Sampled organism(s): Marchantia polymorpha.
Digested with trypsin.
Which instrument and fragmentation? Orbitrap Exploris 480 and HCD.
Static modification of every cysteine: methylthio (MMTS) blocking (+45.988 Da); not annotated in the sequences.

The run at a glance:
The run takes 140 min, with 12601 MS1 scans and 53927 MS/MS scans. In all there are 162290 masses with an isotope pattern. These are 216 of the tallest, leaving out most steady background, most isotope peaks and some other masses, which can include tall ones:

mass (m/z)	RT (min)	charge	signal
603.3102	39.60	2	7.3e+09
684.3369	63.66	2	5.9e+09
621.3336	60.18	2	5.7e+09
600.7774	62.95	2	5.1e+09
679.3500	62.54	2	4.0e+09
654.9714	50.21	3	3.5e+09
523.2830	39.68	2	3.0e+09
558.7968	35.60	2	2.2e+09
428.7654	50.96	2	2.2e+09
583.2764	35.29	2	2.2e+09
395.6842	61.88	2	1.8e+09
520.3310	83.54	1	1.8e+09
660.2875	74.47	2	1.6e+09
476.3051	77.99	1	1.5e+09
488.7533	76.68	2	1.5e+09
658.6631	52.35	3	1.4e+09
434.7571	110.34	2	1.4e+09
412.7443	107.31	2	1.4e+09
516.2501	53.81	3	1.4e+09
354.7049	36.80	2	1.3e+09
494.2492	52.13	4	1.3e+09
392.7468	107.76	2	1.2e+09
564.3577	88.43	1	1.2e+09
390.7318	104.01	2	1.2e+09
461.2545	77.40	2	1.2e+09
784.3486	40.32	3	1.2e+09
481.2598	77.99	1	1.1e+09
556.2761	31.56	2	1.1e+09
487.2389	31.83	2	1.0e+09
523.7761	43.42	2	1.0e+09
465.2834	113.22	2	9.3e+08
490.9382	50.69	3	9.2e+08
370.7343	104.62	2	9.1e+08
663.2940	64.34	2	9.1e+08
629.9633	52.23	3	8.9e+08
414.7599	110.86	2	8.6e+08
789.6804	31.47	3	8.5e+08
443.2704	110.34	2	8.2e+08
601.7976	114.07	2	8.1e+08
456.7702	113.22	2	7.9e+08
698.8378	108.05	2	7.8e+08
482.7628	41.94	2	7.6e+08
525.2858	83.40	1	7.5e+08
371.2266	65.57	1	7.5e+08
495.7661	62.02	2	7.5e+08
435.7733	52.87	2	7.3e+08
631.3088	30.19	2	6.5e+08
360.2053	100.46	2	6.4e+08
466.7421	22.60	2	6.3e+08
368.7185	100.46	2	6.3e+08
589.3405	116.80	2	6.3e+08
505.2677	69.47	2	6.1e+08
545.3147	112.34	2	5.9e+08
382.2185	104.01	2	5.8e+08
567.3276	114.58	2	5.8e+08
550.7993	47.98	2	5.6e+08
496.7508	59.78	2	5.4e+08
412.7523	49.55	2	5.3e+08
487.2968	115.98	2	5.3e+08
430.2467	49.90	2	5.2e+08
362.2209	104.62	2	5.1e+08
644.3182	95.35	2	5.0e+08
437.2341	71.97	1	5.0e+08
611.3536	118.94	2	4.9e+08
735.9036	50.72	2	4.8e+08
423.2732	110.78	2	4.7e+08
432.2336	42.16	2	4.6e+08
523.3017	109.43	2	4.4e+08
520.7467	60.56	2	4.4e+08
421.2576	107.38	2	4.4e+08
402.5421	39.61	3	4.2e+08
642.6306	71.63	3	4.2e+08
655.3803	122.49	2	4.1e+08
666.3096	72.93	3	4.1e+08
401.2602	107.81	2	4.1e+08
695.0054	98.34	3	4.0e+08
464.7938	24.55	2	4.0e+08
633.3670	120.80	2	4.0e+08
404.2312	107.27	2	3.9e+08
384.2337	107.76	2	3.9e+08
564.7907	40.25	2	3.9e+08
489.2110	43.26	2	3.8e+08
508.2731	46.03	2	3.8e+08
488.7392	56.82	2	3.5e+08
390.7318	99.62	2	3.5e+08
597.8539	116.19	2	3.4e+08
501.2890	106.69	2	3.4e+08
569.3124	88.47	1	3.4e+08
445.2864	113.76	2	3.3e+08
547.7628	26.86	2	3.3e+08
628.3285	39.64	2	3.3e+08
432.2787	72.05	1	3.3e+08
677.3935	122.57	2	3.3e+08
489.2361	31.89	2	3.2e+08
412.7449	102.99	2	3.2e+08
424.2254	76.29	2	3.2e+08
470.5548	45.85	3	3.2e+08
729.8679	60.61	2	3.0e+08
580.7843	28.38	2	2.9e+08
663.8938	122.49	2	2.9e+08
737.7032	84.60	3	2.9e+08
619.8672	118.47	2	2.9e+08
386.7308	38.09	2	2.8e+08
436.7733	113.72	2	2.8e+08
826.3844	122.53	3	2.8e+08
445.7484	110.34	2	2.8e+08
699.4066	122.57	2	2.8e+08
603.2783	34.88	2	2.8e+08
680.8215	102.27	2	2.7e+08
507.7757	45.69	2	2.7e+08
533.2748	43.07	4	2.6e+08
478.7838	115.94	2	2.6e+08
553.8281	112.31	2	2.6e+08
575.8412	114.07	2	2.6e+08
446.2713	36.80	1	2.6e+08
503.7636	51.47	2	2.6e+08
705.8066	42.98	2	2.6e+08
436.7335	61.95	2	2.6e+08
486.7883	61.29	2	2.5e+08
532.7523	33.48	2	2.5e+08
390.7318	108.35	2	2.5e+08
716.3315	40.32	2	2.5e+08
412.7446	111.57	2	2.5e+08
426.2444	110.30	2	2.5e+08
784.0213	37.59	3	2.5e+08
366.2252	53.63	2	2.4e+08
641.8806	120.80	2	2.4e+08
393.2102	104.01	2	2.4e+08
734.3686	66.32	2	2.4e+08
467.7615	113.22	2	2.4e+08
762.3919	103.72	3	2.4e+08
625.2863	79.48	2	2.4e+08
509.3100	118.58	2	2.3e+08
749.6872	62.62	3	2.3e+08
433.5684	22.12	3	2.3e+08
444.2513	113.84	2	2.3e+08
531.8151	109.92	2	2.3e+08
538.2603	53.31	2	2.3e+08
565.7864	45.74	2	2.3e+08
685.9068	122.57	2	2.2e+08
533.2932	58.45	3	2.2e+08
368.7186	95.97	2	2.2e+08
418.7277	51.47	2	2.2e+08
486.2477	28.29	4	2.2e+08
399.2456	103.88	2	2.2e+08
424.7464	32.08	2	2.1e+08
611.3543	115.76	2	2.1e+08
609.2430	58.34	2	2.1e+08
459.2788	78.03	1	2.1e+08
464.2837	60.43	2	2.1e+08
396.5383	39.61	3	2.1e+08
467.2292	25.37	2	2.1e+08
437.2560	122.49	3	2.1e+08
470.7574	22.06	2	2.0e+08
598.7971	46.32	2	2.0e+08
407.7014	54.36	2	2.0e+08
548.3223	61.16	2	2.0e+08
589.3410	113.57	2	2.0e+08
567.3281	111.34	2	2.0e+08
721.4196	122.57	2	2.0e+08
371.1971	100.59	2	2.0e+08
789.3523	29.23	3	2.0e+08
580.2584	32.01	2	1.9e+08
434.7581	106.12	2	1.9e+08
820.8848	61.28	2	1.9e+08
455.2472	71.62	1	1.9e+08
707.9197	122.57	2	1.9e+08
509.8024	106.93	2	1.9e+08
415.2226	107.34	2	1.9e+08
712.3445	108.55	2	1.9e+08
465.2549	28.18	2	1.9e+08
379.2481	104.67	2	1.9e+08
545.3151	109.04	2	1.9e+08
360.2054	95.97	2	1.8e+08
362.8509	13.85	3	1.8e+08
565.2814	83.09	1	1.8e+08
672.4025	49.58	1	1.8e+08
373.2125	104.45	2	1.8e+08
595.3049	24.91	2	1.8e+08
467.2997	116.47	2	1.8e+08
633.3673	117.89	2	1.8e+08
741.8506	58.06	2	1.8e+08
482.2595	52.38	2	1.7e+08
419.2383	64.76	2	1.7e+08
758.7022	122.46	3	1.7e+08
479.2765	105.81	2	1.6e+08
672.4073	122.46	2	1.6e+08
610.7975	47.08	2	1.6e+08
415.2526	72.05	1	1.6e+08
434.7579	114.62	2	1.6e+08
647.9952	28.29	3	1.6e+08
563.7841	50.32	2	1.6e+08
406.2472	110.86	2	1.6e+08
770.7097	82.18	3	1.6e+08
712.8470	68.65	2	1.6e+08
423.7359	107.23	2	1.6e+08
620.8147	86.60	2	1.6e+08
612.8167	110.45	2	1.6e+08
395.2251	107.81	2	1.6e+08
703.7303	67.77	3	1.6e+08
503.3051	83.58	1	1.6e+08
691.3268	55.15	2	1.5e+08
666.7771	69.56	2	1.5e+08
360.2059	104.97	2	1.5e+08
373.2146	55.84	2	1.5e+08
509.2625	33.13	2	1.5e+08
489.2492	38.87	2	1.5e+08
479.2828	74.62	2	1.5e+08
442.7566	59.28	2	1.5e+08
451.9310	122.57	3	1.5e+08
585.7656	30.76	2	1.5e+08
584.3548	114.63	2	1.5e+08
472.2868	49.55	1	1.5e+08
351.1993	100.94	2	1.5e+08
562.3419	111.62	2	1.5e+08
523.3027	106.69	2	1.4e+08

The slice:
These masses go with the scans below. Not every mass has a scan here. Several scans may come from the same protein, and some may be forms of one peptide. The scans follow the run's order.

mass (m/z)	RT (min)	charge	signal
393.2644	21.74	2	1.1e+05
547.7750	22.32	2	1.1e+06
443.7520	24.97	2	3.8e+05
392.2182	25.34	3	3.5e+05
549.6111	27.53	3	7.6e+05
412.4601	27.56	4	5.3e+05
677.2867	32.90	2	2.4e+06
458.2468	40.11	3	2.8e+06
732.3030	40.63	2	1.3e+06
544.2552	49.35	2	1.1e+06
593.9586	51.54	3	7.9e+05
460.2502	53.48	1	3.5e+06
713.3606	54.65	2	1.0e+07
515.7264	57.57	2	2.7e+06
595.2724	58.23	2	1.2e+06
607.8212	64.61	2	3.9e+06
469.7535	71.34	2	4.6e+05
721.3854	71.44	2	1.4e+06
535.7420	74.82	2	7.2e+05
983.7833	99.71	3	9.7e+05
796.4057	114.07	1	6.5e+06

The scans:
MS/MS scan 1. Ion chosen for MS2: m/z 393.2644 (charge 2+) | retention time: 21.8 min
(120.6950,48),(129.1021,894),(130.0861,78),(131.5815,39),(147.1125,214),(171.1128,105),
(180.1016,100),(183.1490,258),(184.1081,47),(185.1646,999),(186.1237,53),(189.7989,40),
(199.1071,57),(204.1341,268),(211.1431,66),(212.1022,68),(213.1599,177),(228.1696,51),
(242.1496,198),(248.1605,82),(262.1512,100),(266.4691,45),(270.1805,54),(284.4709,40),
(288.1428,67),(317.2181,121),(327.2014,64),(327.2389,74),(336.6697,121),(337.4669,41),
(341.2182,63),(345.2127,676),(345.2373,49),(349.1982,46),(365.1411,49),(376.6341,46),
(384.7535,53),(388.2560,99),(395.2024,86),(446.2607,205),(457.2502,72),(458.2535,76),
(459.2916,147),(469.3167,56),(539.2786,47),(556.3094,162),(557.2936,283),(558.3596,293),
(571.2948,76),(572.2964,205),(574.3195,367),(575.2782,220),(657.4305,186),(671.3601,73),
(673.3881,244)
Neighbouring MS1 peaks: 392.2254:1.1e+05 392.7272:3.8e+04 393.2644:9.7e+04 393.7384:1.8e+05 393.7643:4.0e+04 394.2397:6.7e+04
Peptide call: KVVAALGK, confident
Fragment matches: y1 147.1125, y2 204.1341, y3 317.2181, y4 388.2560, y5 459.2916, y6 558.3596, y7 657.4305, b2 228.1696, b3 327.2389, b5 469.3167, y1-H2O 129.1021, y1-NH3 130.0861, y2-H2O 186.1237, b2-NH3 211.1431, precursor-NH3++ 384.7535, internal-VAA 242.1496, internal-VVA 270.1805, internal-VVAA 341.2182

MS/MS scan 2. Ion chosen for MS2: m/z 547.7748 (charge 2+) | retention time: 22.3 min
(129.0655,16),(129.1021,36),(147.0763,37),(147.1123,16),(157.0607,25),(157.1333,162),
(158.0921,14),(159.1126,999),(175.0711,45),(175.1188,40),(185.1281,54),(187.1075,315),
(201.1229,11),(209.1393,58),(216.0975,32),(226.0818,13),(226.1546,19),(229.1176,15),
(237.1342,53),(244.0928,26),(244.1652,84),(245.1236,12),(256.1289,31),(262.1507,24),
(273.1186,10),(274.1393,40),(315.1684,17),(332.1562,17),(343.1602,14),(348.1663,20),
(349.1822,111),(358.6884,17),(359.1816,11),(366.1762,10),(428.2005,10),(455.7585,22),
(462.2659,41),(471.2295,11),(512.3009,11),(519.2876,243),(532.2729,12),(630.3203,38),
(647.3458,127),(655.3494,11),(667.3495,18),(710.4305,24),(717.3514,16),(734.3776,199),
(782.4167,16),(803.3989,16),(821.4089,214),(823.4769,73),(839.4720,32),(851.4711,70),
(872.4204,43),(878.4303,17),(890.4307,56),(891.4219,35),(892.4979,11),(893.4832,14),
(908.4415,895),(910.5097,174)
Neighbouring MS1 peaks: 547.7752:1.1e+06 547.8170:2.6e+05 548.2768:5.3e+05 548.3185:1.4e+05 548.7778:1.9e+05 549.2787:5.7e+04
Peptide call: SVSSSQGISSR, confident
Fragment matches: y1 175.1188, y2 262.1507, y3 349.1822, y4 462.2659, y5 519.2876, y6 647.3458, y7 734.3776, y8 821.4089, y9 908.4415, b2 187.1075, b3 274.1393, y1-NH3 158.0921, y2-NH3 245.1236, y3-NH3 332.1562, y6-NH3 630.3203, y6-H2O++ 315.1684, y7-NH3 717.3514, y7-H2O++ 358.6884, y7-NH3++ 359.1816, y8-H2O 803.3989, y9-H2O 890.4307, y9-NH3 891.4219, b3-H2O 256.1289, b4-H2O 343.1602, a2 159.1126, internal-SS-CO 147.0763, internal-SS-H2O 157.0607, internal-SS 175.0711, internal-IS 201.1229, internal-SQ 216.0975, internal-SQG 273.1186
Probable co-eluting peptide: AIAENRPVPK, 2+, precursor 547.82. Ions: y1 147.1123, b2 185.1281, y2 244.1652, b6 655.3494, y6 710.4305, y7 839.4720, b8 851.4711, y8 910.5097

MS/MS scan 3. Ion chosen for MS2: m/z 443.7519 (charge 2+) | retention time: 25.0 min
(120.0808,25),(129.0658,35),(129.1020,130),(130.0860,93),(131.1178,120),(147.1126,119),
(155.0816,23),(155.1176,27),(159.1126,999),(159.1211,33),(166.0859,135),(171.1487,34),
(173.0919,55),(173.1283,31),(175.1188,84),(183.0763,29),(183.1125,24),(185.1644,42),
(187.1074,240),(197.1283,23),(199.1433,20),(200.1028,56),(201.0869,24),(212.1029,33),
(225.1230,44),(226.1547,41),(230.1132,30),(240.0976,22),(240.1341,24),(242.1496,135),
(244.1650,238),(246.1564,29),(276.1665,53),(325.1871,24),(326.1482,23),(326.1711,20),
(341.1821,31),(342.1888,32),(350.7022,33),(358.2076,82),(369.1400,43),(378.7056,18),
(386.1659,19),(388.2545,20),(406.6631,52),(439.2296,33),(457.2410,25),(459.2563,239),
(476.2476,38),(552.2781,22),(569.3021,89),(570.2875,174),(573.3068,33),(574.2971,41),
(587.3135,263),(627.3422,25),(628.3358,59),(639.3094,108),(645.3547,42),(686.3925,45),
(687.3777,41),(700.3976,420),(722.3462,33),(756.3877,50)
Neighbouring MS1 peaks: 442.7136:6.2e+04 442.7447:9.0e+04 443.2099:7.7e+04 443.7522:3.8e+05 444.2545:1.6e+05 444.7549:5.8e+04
Peptide call: SVIQTNPK, confident
Fragment matches: y1 147.1126, y2 244.1650, y3 358.2076, y4 459.2563, y5 587.3135, y6 700.3976, y6++ 350.7022, b2 187.1074, y1-H2O 129.1020, y1-NH3 130.0860, y2-H2O 226.1547, y3-NH3 341.1821, y5-H2O 569.3021, y5-NH3 570.2875, y6-NH3++ 342.1888, a2 159.1126, internal-NP 212.1029, internal-QT 230.1132, internal-IQ 242.1496, internal-IQTN 457.2410

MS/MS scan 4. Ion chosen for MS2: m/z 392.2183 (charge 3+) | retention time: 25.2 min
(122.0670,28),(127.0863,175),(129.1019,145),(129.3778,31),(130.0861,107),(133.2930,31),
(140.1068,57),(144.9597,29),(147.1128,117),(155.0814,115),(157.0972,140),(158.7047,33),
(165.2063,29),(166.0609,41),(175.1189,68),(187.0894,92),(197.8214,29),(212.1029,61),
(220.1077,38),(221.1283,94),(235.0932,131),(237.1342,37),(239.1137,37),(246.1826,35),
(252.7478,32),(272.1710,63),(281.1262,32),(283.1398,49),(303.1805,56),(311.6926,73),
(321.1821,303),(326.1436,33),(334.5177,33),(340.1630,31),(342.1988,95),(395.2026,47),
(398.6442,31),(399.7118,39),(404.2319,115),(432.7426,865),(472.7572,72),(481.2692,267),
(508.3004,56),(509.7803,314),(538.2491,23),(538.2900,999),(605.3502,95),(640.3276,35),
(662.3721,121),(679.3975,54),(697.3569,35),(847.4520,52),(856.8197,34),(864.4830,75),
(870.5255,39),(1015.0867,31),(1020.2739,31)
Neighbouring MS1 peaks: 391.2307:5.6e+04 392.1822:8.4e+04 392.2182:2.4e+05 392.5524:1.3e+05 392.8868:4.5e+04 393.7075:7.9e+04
Peptide call: VGGPGGAGPPRPR, confident
Fragment matches: y1 175.1189, y2 272.1710, y5++ 311.6926, y6 679.3975, y8++ 404.2319, y9 864.4830, y9++ 432.7426, y10++ 481.2692, y10+++ 321.1821, y11++ 509.7803, y12++ 538.2900, b2 157.0972, y4-NH3 508.3004, y5-NH3 605.3502, y5-NH3++ 303.1805, y6-NH3 662.3721, y9-NH3 847.4520, y10-NH3++ 472.7572, a2 129.1019, internal-GP-CO 127.0863, internal-GP 155.0814, internal-GGP 212.1029, internal-PGGA 283.1398, internal-PGGAG 340.1630

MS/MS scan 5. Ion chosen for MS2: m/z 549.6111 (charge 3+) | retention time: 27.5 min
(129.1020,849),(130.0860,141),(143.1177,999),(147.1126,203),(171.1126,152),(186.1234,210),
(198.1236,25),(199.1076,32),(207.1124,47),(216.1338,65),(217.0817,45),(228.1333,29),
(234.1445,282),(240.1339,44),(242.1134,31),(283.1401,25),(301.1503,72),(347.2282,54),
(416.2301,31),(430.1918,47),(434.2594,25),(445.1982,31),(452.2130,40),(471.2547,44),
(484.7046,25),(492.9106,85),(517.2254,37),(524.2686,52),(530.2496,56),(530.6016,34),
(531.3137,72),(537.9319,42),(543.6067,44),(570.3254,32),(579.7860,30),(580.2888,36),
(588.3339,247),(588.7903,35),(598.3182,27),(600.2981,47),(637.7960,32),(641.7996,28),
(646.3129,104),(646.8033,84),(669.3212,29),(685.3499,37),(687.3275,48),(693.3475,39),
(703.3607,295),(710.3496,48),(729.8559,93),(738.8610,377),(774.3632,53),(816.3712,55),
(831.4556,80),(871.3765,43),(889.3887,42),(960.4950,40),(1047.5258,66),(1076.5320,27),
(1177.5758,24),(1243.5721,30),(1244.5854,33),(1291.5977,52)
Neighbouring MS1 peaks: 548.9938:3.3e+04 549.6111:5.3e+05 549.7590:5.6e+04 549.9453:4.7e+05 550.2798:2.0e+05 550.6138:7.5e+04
Peptide call: GLGKDESEKDGPSLSK, confident
Fragment matches: y1 147.1126, y2 234.1445, y3 347.2282, y4 434.2594, y5 531.3137, y6 588.3339, y7 703.3607, y8 831.4556, y8++ 416.2301, y9 960.4950, y10 1047.5258, y10++ 524.2686, y11++ 588.7903, y12 1291.5977, y13++ 710.3496, y14++ 738.8610, y14+++ 492.9106, y15+++ 530.6016, b2 171.1126, b3 228.1333, b5 471.2547, b6 600.2981, b7 687.3275, b8 816.3712, b10++ 530.2496, y1-H2O 129.1020, y1-NH3 130.0860, y2-H2O 216.1338, y6-H2O 570.3254, y7-H2O 685.3499, y11-H2O++ 579.7860, y12-NH3++ 637.7960, y14-H2O++ 729.8559, b7-H2O 669.3212, b13-H2O++ 641.7996, a2 143.1177, precursor-H2O+++ 543.6067, internal-GK 186.1234, internal-ES 217.0817, internal-GPS 242.1134, internal-GKD 301.1503, internal-GKDE 430.1918, y11-H2O++ isotope 580.2888

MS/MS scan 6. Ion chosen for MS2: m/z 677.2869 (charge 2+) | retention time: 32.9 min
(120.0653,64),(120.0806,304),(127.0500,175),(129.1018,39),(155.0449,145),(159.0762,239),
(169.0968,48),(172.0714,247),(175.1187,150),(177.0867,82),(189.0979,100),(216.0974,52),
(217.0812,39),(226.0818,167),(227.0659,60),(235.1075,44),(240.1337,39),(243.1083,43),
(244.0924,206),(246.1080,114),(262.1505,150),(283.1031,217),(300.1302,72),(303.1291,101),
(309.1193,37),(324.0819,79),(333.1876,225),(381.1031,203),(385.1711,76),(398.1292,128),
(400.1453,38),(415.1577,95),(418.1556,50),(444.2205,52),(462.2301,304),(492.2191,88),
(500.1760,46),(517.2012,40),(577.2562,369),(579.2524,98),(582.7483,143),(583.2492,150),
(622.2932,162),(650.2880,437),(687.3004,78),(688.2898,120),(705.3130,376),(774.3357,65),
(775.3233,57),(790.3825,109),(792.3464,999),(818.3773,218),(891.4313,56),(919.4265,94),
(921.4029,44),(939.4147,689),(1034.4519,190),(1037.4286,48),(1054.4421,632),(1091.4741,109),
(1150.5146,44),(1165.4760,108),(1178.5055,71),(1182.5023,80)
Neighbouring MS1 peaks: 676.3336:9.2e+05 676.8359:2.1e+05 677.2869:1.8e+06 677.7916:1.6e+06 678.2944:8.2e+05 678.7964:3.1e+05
Peptide call: GNQDFSQDEASR, confident
Fragment matches: y1 175.1187, y2 262.1505, y3 333.1876, y4 462.2301, y5 577.2562, y6 705.3130, y7 792.3464, y8 939.4147, y9 1054.4421, y10 1182.5023, b2 172.0714, b3 300.1302, b4 415.1577, y4-H2O 444.2205, y6-H2O 687.3004, y6-NH3 688.2898, y7-H2O 774.3357, y7-NH3 775.3233, y8-H2O 921.4029, y10-NH3 1165.4760, y10-H2O++ 582.7483, b2-NH3 155.0449, b3-NH3 283.1031, b4-NH3 398.1292, internal-AS 159.0762, internal-SQ 216.0974, internal-FS 235.1075, internal-NQ 243.1083, internal-QD 244.0924, F immonium 120.0806, y10-H2O++ isotope 583.2492

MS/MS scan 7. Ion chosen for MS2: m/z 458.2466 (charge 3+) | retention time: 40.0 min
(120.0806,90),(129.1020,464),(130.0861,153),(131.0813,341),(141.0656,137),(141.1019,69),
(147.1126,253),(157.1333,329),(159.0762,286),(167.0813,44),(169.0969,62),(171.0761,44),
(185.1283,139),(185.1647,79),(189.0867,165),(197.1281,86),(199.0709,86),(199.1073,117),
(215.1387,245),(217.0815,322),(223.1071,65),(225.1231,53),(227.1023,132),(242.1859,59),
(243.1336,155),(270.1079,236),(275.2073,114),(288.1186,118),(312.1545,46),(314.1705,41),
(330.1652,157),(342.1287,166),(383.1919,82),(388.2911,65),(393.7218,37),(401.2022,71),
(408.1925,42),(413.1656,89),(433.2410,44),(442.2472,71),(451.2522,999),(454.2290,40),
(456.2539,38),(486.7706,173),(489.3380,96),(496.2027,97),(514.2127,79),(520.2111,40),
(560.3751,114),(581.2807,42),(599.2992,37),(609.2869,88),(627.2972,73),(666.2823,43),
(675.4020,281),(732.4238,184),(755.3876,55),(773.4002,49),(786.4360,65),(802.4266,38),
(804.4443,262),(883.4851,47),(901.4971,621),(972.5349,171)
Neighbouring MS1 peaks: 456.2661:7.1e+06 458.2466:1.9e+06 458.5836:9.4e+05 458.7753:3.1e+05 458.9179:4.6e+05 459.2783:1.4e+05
Peptide call: ASELAPEDATLKK, confident
Fragment matches: y1 147.1126, y2 275.2073, y3 388.2911, y4 489.3380, y5 560.3751, y6 675.4020, y7 804.4443, y8 901.4971, y8++ 451.2522, y9 972.5349, y9++ 486.7706, b2 159.0762, b3 288.1186, b4 401.2022, y1-H2O 129.1020, y1-NH3 130.0861, y7-H2O 786.4360, y7-H2O++ 393.7218, y8-H2O 883.4851, y8-H2O++ 442.2472, b2-H2O 141.0656, b3-H2O 270.1079, b4-H2O 383.1919, b5-H2O 454.2290, a2 131.0813, internal-AP-CO 141.1019, internal-LA-CO 157.1333, internal-AP 169.0969, internal-LA 185.1283, internal-SE-CO 189.0867, internal-TL-H2O 197.1281, internal-SE-H2O 199.0709, internal-PE-CO 199.1073, internal-TL 215.1387, internal-SE 217.0815, internal-EL-H2O 225.1231, internal-PE 227.1023, internal-LK 242.1859, internal-EL 243.1336, internal-SEL-H2O 312.1545, internal-ELA 314.1705, internal-SEL 330.1652, internal-PED 342.1287, internal-APED 413.1656, internal-PEDAT 514.2127, internal-PEDATL 627.2972

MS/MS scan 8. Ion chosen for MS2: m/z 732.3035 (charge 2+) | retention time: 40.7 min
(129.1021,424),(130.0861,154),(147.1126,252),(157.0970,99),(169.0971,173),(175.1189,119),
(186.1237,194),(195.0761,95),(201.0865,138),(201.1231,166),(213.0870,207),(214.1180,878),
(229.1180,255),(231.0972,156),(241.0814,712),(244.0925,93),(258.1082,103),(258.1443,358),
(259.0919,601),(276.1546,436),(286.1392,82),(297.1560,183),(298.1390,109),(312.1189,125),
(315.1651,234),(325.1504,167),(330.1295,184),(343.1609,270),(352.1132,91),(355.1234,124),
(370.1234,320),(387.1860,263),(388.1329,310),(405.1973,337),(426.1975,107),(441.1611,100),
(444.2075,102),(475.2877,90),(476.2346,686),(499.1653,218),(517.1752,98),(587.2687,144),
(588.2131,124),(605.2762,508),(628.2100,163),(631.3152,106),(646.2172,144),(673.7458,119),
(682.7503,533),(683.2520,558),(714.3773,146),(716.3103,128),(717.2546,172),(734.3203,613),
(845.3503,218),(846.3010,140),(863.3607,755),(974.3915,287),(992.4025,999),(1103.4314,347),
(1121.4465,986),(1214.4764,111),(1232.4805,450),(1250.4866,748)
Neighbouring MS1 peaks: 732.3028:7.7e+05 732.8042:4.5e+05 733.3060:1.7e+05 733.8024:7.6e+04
Peptide call: GGVEEEEEEAEEK, confident
Fragment matches: y1 147.1126, y2 276.1546, y3 405.1973, y4 476.2346, y5 605.2762, y6 734.3203, y7 863.3607, y8 992.4025, y9 1121.4465, y10 1250.4866, b3 214.1180, b4 343.1609, y1-H2O 129.1021, y1-NH3 130.0861, y2-H2O 258.1443, y3-H2O 387.1860, y5-H2O 587.2687, y6-H2O 716.3103, y7-H2O 845.3503, y8-H2O 974.3915, y9-H2O 1103.4314, y10-H2O 1232.4805, b4-H2O 325.1504, a3 186.1237, a4 315.1651, internal-GV 157.0970, internal-EA 201.0865, internal-VE-CO 201.1231, internal-VE 229.1180, internal-EE-CO 231.0972, internal-EE-H2O 241.0814, internal-EE 259.0919, internal-GVE 286.1392, internal-EEA-H2O 312.1189, internal-EEA 330.1295, internal-EEE-H2O 370.1234, internal-EEE 388.1329, internal-EEEE 517.1752

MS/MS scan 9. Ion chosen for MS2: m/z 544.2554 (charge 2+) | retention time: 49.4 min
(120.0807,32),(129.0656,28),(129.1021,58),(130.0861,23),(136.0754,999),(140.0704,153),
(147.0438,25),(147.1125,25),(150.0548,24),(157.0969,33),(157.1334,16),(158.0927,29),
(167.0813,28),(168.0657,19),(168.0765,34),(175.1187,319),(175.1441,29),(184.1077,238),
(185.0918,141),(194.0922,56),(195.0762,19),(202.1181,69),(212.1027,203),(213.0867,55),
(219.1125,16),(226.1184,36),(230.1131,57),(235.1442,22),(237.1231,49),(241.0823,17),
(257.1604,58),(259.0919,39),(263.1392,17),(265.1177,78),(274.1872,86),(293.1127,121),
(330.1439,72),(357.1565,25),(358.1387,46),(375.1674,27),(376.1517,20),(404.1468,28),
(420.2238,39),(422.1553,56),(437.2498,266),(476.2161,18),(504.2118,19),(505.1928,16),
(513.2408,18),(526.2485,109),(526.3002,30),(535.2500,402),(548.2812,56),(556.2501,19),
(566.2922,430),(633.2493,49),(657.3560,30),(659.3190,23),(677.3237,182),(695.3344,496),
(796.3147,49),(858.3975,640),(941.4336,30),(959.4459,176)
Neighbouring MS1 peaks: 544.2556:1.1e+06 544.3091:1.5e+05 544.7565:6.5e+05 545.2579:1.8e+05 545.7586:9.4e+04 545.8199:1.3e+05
Peptide call: QTYEEYVR, confident
Fragment matches: y1 175.1187, y2 274.1872, y3 437.2498, y4 566.2922, y5 695.3344, y6 858.3975, y7 959.4459, b2 230.1131, y1-NH3 158.0927, y2-NH3 257.1604, y3-NH3 420.2238, y4-H2O 548.2812, y5-H2O 677.3237, y7-H2O 941.4336, b2-H2O 212.1027, b2-NH3 213.0867, b3-H2O 375.1674, b3-NH3 376.1517, b4-H2O 504.2118, b4-NH3 505.1928, b5-H2O 633.2493, b6-H2O 796.3147, a2 202.1181, precursor-H2O++ 535.2500, internal-YV-CO 235.1442, internal-TY-CO 237.1231, internal-EE-H2O 241.0823, internal-EE 259.0919, internal-YV 263.1392, internal-TY 265.1177, internal-YE 293.1127, internal-YEE-H2O 404.1468, internal-YEE 422.1553, Y immonium 136.0754

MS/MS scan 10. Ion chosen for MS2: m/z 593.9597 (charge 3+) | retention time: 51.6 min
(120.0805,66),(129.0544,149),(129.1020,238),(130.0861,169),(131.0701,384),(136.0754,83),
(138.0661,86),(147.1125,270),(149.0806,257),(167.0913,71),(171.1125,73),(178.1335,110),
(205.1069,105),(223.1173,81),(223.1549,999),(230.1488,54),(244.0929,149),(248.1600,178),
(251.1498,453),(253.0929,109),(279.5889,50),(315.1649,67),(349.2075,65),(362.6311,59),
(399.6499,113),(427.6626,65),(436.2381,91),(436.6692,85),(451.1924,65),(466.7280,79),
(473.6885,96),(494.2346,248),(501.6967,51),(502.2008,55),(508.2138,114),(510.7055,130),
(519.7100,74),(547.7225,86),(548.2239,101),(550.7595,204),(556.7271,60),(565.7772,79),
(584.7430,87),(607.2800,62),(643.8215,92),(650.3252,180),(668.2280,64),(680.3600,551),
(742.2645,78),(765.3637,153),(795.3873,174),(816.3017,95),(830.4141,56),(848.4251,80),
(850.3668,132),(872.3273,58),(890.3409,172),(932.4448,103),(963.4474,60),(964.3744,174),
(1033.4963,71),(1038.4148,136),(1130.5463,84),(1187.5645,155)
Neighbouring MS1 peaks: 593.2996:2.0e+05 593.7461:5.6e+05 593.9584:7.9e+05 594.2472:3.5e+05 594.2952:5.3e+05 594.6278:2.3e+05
Peptide call: HIGADVGPTHDPFSTTK, confident
Fragment matches: y1 147.1125, y2 248.1600, y3 349.2075, y4 436.2381, y6 680.3600, y7 795.3873, y8 932.4448, y8++ 466.7280, y9 1033.4963, y10 1130.5463, y10++ 565.7772, y11 1187.5645, y12++ 643.8215, y15++ 765.3637, b2 251.1498, b5 494.2346, b7 650.3252, b9 848.4251, b11++ 550.7595, y1-H2O 129.1020, y1-NH3 130.0861, y2-H2O 230.1488, b9-H2O 830.4141, a2 223.1549, internal-IG 171.1125, internal-GAD 244.0929, internal-HD 253.0929, internal-PTHD 451.1924, F immonium 120.0805

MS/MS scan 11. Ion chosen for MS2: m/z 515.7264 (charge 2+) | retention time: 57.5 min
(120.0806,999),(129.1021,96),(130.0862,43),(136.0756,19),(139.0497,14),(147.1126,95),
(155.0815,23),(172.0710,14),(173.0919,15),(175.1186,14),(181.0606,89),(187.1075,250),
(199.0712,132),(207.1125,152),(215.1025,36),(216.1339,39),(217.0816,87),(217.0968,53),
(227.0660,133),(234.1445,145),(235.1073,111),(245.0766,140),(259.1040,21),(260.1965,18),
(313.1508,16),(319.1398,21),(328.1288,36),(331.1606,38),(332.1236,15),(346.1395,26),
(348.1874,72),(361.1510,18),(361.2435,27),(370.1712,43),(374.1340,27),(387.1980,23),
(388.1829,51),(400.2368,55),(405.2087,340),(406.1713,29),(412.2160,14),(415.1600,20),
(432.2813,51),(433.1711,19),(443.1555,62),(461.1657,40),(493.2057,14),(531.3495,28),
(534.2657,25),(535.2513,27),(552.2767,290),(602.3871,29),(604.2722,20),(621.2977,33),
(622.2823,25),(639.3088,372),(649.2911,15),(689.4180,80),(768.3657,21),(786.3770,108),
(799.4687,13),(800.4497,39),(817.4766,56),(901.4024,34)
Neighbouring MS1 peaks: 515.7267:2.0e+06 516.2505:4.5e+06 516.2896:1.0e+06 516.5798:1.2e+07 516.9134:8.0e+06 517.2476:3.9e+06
Peptide call: EDFSFGNSK, confident
Fragment matches: y1 147.1126, y2 234.1445, y3 348.1874, y4 405.2087, y5 552.2767, y6 639.3088, y7 786.3770, y8 901.4024, b2 245.0766, y1-H2O 129.1021, y1-NH3 130.0862, y2-H2O 216.1339, y3-NH3 331.1606, y4-H2O 387.1980, y4-NH3 388.1829, y5-H2O 534.2657, y5-NH3 535.2513, y6-H2O 621.2977, y6-NH3 622.2823, y7-H2O 768.3657, b2-H2O 227.0660, b3-H2O 374.1340, b4-H2O 461.1657, a2 217.0816, internal-GN 172.0710, internal-FS-CO 207.1125, internal-FS-H2O 217.0968, internal-FS 235.1073, internal-GNS 259.1040, internal-FGN 319.1398, internal-SFGN 406.1713, F immonium 120.0806

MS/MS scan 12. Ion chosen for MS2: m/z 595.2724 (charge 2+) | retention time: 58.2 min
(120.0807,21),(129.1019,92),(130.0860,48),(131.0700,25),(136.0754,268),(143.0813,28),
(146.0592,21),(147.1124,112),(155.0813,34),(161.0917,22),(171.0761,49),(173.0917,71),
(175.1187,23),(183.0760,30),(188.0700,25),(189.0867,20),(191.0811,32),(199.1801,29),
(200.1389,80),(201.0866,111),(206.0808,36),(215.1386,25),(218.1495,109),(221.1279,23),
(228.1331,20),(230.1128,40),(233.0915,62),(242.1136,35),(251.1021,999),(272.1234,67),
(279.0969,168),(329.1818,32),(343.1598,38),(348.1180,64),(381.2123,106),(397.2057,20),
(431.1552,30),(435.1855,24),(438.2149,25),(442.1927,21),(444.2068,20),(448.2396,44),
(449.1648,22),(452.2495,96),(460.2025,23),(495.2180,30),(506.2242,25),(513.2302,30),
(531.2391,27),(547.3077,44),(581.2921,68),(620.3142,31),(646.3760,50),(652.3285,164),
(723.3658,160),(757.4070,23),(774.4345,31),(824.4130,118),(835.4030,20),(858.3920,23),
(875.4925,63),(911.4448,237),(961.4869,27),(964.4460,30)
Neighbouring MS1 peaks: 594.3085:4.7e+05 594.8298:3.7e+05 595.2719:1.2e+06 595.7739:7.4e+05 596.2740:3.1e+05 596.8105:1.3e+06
Peptide call: DYSTAAEAYAK, confident
Fragment matches: y1 147.1124, y2 218.1495, y3 381.2123, y4 452.2495, y5 581.2921, y6 652.3285, y7 723.3658, y8 824.4130, y9 911.4448, b2 279.0969, y1-H2O 129.1019, y1-NH3 130.0860, y2-H2O 200.1389, b3-H2O 348.1180, b4-H2O 449.1648, a2 251.1021, internal-AA 143.0813, internal-TA-H2O 155.0813, internal-ST-CO 161.0917, internal-ST-H2O 171.0761, internal-TA 173.0917, internal-AE-H2O 183.0760, internal-ST 189.0867, internal-AE 201.0866, internal-AAE 272.1234, internal-AAEA 343.1598, internal-AEAY 435.1855, Y immonium 136.0754

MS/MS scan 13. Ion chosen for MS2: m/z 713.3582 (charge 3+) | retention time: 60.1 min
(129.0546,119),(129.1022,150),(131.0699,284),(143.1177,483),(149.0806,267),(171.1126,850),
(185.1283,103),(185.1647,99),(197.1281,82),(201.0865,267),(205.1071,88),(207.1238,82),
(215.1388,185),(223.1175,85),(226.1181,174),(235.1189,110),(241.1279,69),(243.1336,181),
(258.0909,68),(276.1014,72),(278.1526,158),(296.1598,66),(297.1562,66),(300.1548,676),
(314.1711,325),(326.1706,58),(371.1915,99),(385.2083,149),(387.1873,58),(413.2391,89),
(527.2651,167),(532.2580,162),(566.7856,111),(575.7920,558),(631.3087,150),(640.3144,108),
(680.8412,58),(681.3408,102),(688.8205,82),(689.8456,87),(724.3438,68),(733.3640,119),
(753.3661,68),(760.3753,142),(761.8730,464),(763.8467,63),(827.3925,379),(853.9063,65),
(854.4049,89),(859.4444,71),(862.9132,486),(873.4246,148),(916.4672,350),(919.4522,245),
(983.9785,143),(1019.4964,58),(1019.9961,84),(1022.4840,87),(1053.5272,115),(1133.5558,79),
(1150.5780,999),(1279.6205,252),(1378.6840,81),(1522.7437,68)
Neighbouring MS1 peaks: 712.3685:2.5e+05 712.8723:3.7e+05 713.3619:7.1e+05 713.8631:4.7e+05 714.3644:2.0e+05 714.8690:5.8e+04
Peptide call: no reliable match

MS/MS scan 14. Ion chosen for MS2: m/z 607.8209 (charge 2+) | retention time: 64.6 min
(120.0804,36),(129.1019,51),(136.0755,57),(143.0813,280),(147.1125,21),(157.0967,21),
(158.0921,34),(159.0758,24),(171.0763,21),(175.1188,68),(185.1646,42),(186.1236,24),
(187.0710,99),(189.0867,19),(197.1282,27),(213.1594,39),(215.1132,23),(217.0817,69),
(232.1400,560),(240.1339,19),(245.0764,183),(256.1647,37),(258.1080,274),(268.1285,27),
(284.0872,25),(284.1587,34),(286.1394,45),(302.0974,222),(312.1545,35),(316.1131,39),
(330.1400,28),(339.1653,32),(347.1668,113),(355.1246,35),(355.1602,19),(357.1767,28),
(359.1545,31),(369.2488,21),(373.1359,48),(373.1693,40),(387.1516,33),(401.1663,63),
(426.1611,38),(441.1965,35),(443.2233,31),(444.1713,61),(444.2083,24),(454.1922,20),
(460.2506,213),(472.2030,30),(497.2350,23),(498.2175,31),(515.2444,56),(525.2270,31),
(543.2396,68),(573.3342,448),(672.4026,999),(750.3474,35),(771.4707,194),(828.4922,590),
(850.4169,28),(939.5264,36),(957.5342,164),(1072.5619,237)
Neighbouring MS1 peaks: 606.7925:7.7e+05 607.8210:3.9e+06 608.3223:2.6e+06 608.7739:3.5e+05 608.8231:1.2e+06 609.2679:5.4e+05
Peptide call: AADEGVVIIDGR, confident
Fragment matches: y1 175.1188, y2 232.1400, y3 347.1668, y4 460.2506, y5 573.3342, y6 672.4026, y7 771.4707, y8 828.4922, y9 957.5342, y10 1072.5619, b2 143.0813, b3 258.1080, b4 387.1516, b5 444.1713, b6 543.2396, y1-NH3 158.0921, y2-NH3 215.1132, y3-NH3 330.1400, y4-NH3 443.2233, y9-H2O 939.5264, b5-H2O 426.1611, b6-H2O 525.2270, a4 359.1545, a6 515.2444, internal-GV-CO 129.1019, internal-GV 157.0967, internal-AD-CO 159.0758, internal-VI-CO 185.1646, internal-AD 187.0710, internal-VI 213.1594, internal-DE-CO 217.0817, internal-DE 245.0764, internal-GVV 256.1647, internal-EGV-H2O 268.1285, internal-DEG-H2O 284.0872, internal-EGV 286.1394, internal-DEG 302.0974, internal-ADE 316.1131, internal-GVVI 369.2488, internal-ADEG 373.1359, internal-DEGV 401.1663

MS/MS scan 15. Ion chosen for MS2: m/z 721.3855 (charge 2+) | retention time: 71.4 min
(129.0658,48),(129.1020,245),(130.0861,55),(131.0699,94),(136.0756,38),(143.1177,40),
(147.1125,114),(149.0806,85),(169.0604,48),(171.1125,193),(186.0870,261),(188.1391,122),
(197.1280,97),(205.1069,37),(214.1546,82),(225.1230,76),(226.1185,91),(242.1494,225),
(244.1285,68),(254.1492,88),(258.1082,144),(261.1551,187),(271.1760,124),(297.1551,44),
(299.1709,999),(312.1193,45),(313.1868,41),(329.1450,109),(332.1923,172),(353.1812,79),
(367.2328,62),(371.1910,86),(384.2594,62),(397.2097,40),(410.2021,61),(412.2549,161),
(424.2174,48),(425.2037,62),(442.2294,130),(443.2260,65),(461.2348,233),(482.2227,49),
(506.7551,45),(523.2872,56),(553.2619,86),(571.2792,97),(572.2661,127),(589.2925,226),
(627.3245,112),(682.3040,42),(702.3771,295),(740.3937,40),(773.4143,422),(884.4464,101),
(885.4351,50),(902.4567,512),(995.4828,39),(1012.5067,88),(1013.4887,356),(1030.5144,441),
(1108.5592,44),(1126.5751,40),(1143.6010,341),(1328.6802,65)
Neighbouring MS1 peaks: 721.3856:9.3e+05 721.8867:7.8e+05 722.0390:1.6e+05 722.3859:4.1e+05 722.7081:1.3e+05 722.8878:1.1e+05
Peptide call: LGQLQEALQEANK, confident
Fragment matches: y1 147.1125, y2 261.1551, y3 332.1923, y4 461.2348, y5 589.2925, y6 702.3771, y7 773.4143, y8 902.4567, y9 1030.5144, y10 1143.6010, y12 1328.6802, b2 171.1125, b3 299.1709, b4 412.2549, b7 740.3937, y1-H2O 129.1020, y1-NH3 130.0861, y2-NH3 244.1285, y4-H2O 443.2260, y5-H2O 571.2792, y5-NH3 572.2661, y8-H2O 884.4464, y8-NH3 885.4351, y9-H2O 1012.5067, y9-NH3 1013.4887, y9-H2O++ 506.7551, y10-NH3 1126.5751, y11-H2O++ 627.3245, b5-NH3 523.2872, a2 143.1177, a3 271.1760, a4 384.2594, internal-GQ 186.0870, internal-QL-CO 214.1546, internal-QL 242.1494, internal-QE 258.1082, internal-ALQ 313.1868, internal-QEA 329.1450, internal-LQE-H2O 353.1812, internal-LQE 371.1910, internal-LQEA 442.2294

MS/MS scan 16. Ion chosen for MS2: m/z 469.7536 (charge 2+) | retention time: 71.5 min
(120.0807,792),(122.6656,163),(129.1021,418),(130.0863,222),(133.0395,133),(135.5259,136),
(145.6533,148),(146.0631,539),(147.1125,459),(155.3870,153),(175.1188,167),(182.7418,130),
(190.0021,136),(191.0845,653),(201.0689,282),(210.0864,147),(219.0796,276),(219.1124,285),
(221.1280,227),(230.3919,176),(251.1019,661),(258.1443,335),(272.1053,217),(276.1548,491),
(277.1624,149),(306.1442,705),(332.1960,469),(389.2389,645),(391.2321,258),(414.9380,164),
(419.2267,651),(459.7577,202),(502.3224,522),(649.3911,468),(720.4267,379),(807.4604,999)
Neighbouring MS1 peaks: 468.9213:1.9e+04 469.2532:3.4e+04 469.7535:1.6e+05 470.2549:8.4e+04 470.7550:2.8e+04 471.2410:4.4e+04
Peptide call: MSAFLIEK, confident
Fragment matches: y1 147.1125, y2 276.1548, y3 389.2389, y4 502.3224, y5 649.3911, y6 720.4267, y7 807.4604, b2 219.0796, y1-H2O 129.1021, y1-NH3 130.0863, y2-H2O 258.1443, b2-H2O 201.0689, b3-H2O 272.1053, a2 191.0845, internal-AF 219.1124, internal-SAF 306.1442, internal-AFL 332.1960, internal-SAFL 419.2267, F immonium 120.0807

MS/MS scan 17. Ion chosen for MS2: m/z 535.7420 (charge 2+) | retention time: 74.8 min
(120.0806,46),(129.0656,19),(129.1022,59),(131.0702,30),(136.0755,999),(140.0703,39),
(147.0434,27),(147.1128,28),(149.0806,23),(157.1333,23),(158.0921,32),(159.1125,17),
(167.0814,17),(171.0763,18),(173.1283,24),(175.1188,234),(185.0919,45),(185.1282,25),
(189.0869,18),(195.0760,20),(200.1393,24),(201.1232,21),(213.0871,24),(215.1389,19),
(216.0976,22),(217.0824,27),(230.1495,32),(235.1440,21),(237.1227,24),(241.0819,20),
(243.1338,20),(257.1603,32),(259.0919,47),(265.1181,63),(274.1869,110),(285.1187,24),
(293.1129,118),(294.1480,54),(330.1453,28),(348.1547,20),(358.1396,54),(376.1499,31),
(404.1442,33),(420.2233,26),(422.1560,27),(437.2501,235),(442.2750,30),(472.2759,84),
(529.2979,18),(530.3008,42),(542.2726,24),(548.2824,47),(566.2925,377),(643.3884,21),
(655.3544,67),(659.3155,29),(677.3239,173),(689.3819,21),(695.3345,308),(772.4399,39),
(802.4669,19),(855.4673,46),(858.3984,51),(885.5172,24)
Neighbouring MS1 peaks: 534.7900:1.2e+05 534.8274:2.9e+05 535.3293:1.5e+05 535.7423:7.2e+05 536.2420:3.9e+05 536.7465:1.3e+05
Relative to scan 9, this peptide measures about 17.03 Da lighter. Shared peaks include that scan's y1, y2, y3, y4, y5 and y6. Moved by the same mass: scan 9's b2 to 213.0871.
Peptide call: [Gln->pyro-Glu]-QTYEEYVR, confident
Fragment matches: y1 175.1188, y2 274.1869, y3 437.2501, y4 566.2925, y5 695.3345, y6 858.3984, b2 213.0871, b3 376.1499, y1-NH3 158.0921, y2-NH3 257.1603, y3-NH3 420.2233, y4-H2O 548.2824, y5-H2O 677.3239, b2-H2O 195.0760, b3-H2O 358.1396, a2 185.0919, a3 348.1547, internal-TY-CO 237.1227, internal-EE-H2O 241.0819, internal-EE 259.0919, internal-TY 265.1181, internal-YE 293.1129, internal-YEE-H2O 404.1442, internal-YEE 422.1560, Y immonium 136.0755

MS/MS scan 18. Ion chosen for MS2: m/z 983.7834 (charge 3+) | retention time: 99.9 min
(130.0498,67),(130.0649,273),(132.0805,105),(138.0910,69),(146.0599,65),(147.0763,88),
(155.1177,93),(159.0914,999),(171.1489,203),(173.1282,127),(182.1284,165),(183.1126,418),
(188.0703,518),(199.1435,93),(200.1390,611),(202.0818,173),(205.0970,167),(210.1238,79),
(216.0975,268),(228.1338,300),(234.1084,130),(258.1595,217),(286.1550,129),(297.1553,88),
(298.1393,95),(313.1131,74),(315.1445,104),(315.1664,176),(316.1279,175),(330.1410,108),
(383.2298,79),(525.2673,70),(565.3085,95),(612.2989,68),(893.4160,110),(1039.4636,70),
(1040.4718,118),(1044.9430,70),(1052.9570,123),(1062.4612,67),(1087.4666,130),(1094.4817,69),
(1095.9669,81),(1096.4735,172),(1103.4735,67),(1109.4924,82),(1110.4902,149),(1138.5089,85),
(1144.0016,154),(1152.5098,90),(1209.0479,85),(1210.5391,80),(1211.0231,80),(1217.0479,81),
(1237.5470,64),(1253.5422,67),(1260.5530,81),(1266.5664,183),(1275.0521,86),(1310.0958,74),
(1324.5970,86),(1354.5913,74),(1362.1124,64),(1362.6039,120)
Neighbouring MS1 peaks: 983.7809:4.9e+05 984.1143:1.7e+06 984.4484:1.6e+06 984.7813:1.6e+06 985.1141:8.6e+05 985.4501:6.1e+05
Peptide call: unassigned

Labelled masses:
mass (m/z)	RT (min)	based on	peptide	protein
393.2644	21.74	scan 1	KVVAALGK	Uncharacterized protein (A0A176WPN1)
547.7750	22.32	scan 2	SVSSSQGISSR	Auxin efflux carrier component (A0AAF6B3B2)
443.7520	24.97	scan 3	SVIQTNPK	Uncharacterized protein (A0A176WPN1)
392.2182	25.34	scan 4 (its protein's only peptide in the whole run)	VGGPGGAGPPRPR	Translation initiation factor IF-3 (A0A176W3B0) (rests on one peptide)
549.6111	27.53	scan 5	GLGKDESEKDGPSLSK	Auxin efflux carrier component (A0AAF6B3B2)
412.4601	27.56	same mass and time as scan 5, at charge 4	GLGKDESEKDGPSLSK	Auxin efflux carrier component (A0AAF6B3B2)
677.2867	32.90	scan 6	GNQDFSQDEASR	Auxin efflux carrier component (A0AAF6B3B2)
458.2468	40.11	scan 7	ASELAPEDATLKK	Metallo-beta-lactamase domain-containing protein (A0A176VJW4)
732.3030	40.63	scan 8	GGVEEEEEEAEEK	Uncharacterized protein (A0A176WPN1)
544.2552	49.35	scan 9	QTYEEYVR	Auxin efflux carrier component (A0AAF6B3B2)
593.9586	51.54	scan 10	HIGADVGPTHDPFSTTK	NF-kappa-B-activating protein C-terminal domain-containing protein (A0A176VYD0)
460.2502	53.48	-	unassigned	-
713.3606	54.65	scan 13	unassigned	-
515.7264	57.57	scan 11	EDFSFGNSK	Auxin efflux carrier component (A0AAF6B3B2)
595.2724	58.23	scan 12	DYSTAAEAYAK	Metallo-beta-lactamase domain-containing protein (A0A176VJW4)
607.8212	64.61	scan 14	AADEGVVIIDGR	CCHC-type domain-containing protein (A0A176VII6)
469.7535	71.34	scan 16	MSAFLIEK	NF-kappa-B-activating protein C-terminal domain-containing protein (A0A176VYD0)
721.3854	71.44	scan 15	LGQLQEALQEANK	Metallo-beta-lactamase domain-containing protein (A0A176VJW4)
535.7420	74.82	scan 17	[Gln->pyro-Glu]-QTYEEYVR	Auxin efflux carrier component (A0AAF6B3B2)
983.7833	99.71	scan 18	unassigned	-
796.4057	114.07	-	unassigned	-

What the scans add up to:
- Scans 1, 3 and 8: 3 peptides of Uncharacterized protein (AXG93_763s1020, A0A176WPN1). These scans cover residues 73-85, 296-303 and 928-935 of its 1154 residues.
- Scans 2, 5, 6, 9, 11 and 17: 5 peptides of Auxin efflux carrier component (Mp_3g21660, A0AAF6B3B2). These scans cover residues 209-219, 416-427 and 497-529 of its 719 residues.
- Scans 7, 12 and 15: 3 peptides of Metallo-beta-lactamase domain-containing protein (AXG93_3960s1260, A0A176VJW4). These scans cover residues 54-66 and 90-113 of its 375 residues.
- Scans 10 and 16: 2 peptides of NF-kappa-B-activating protein C-terminal domain-containing protein (AXG93_2145s1080, A0A176VYD0). These scans cover residues 154-161 and 363-379 of its 388 residues.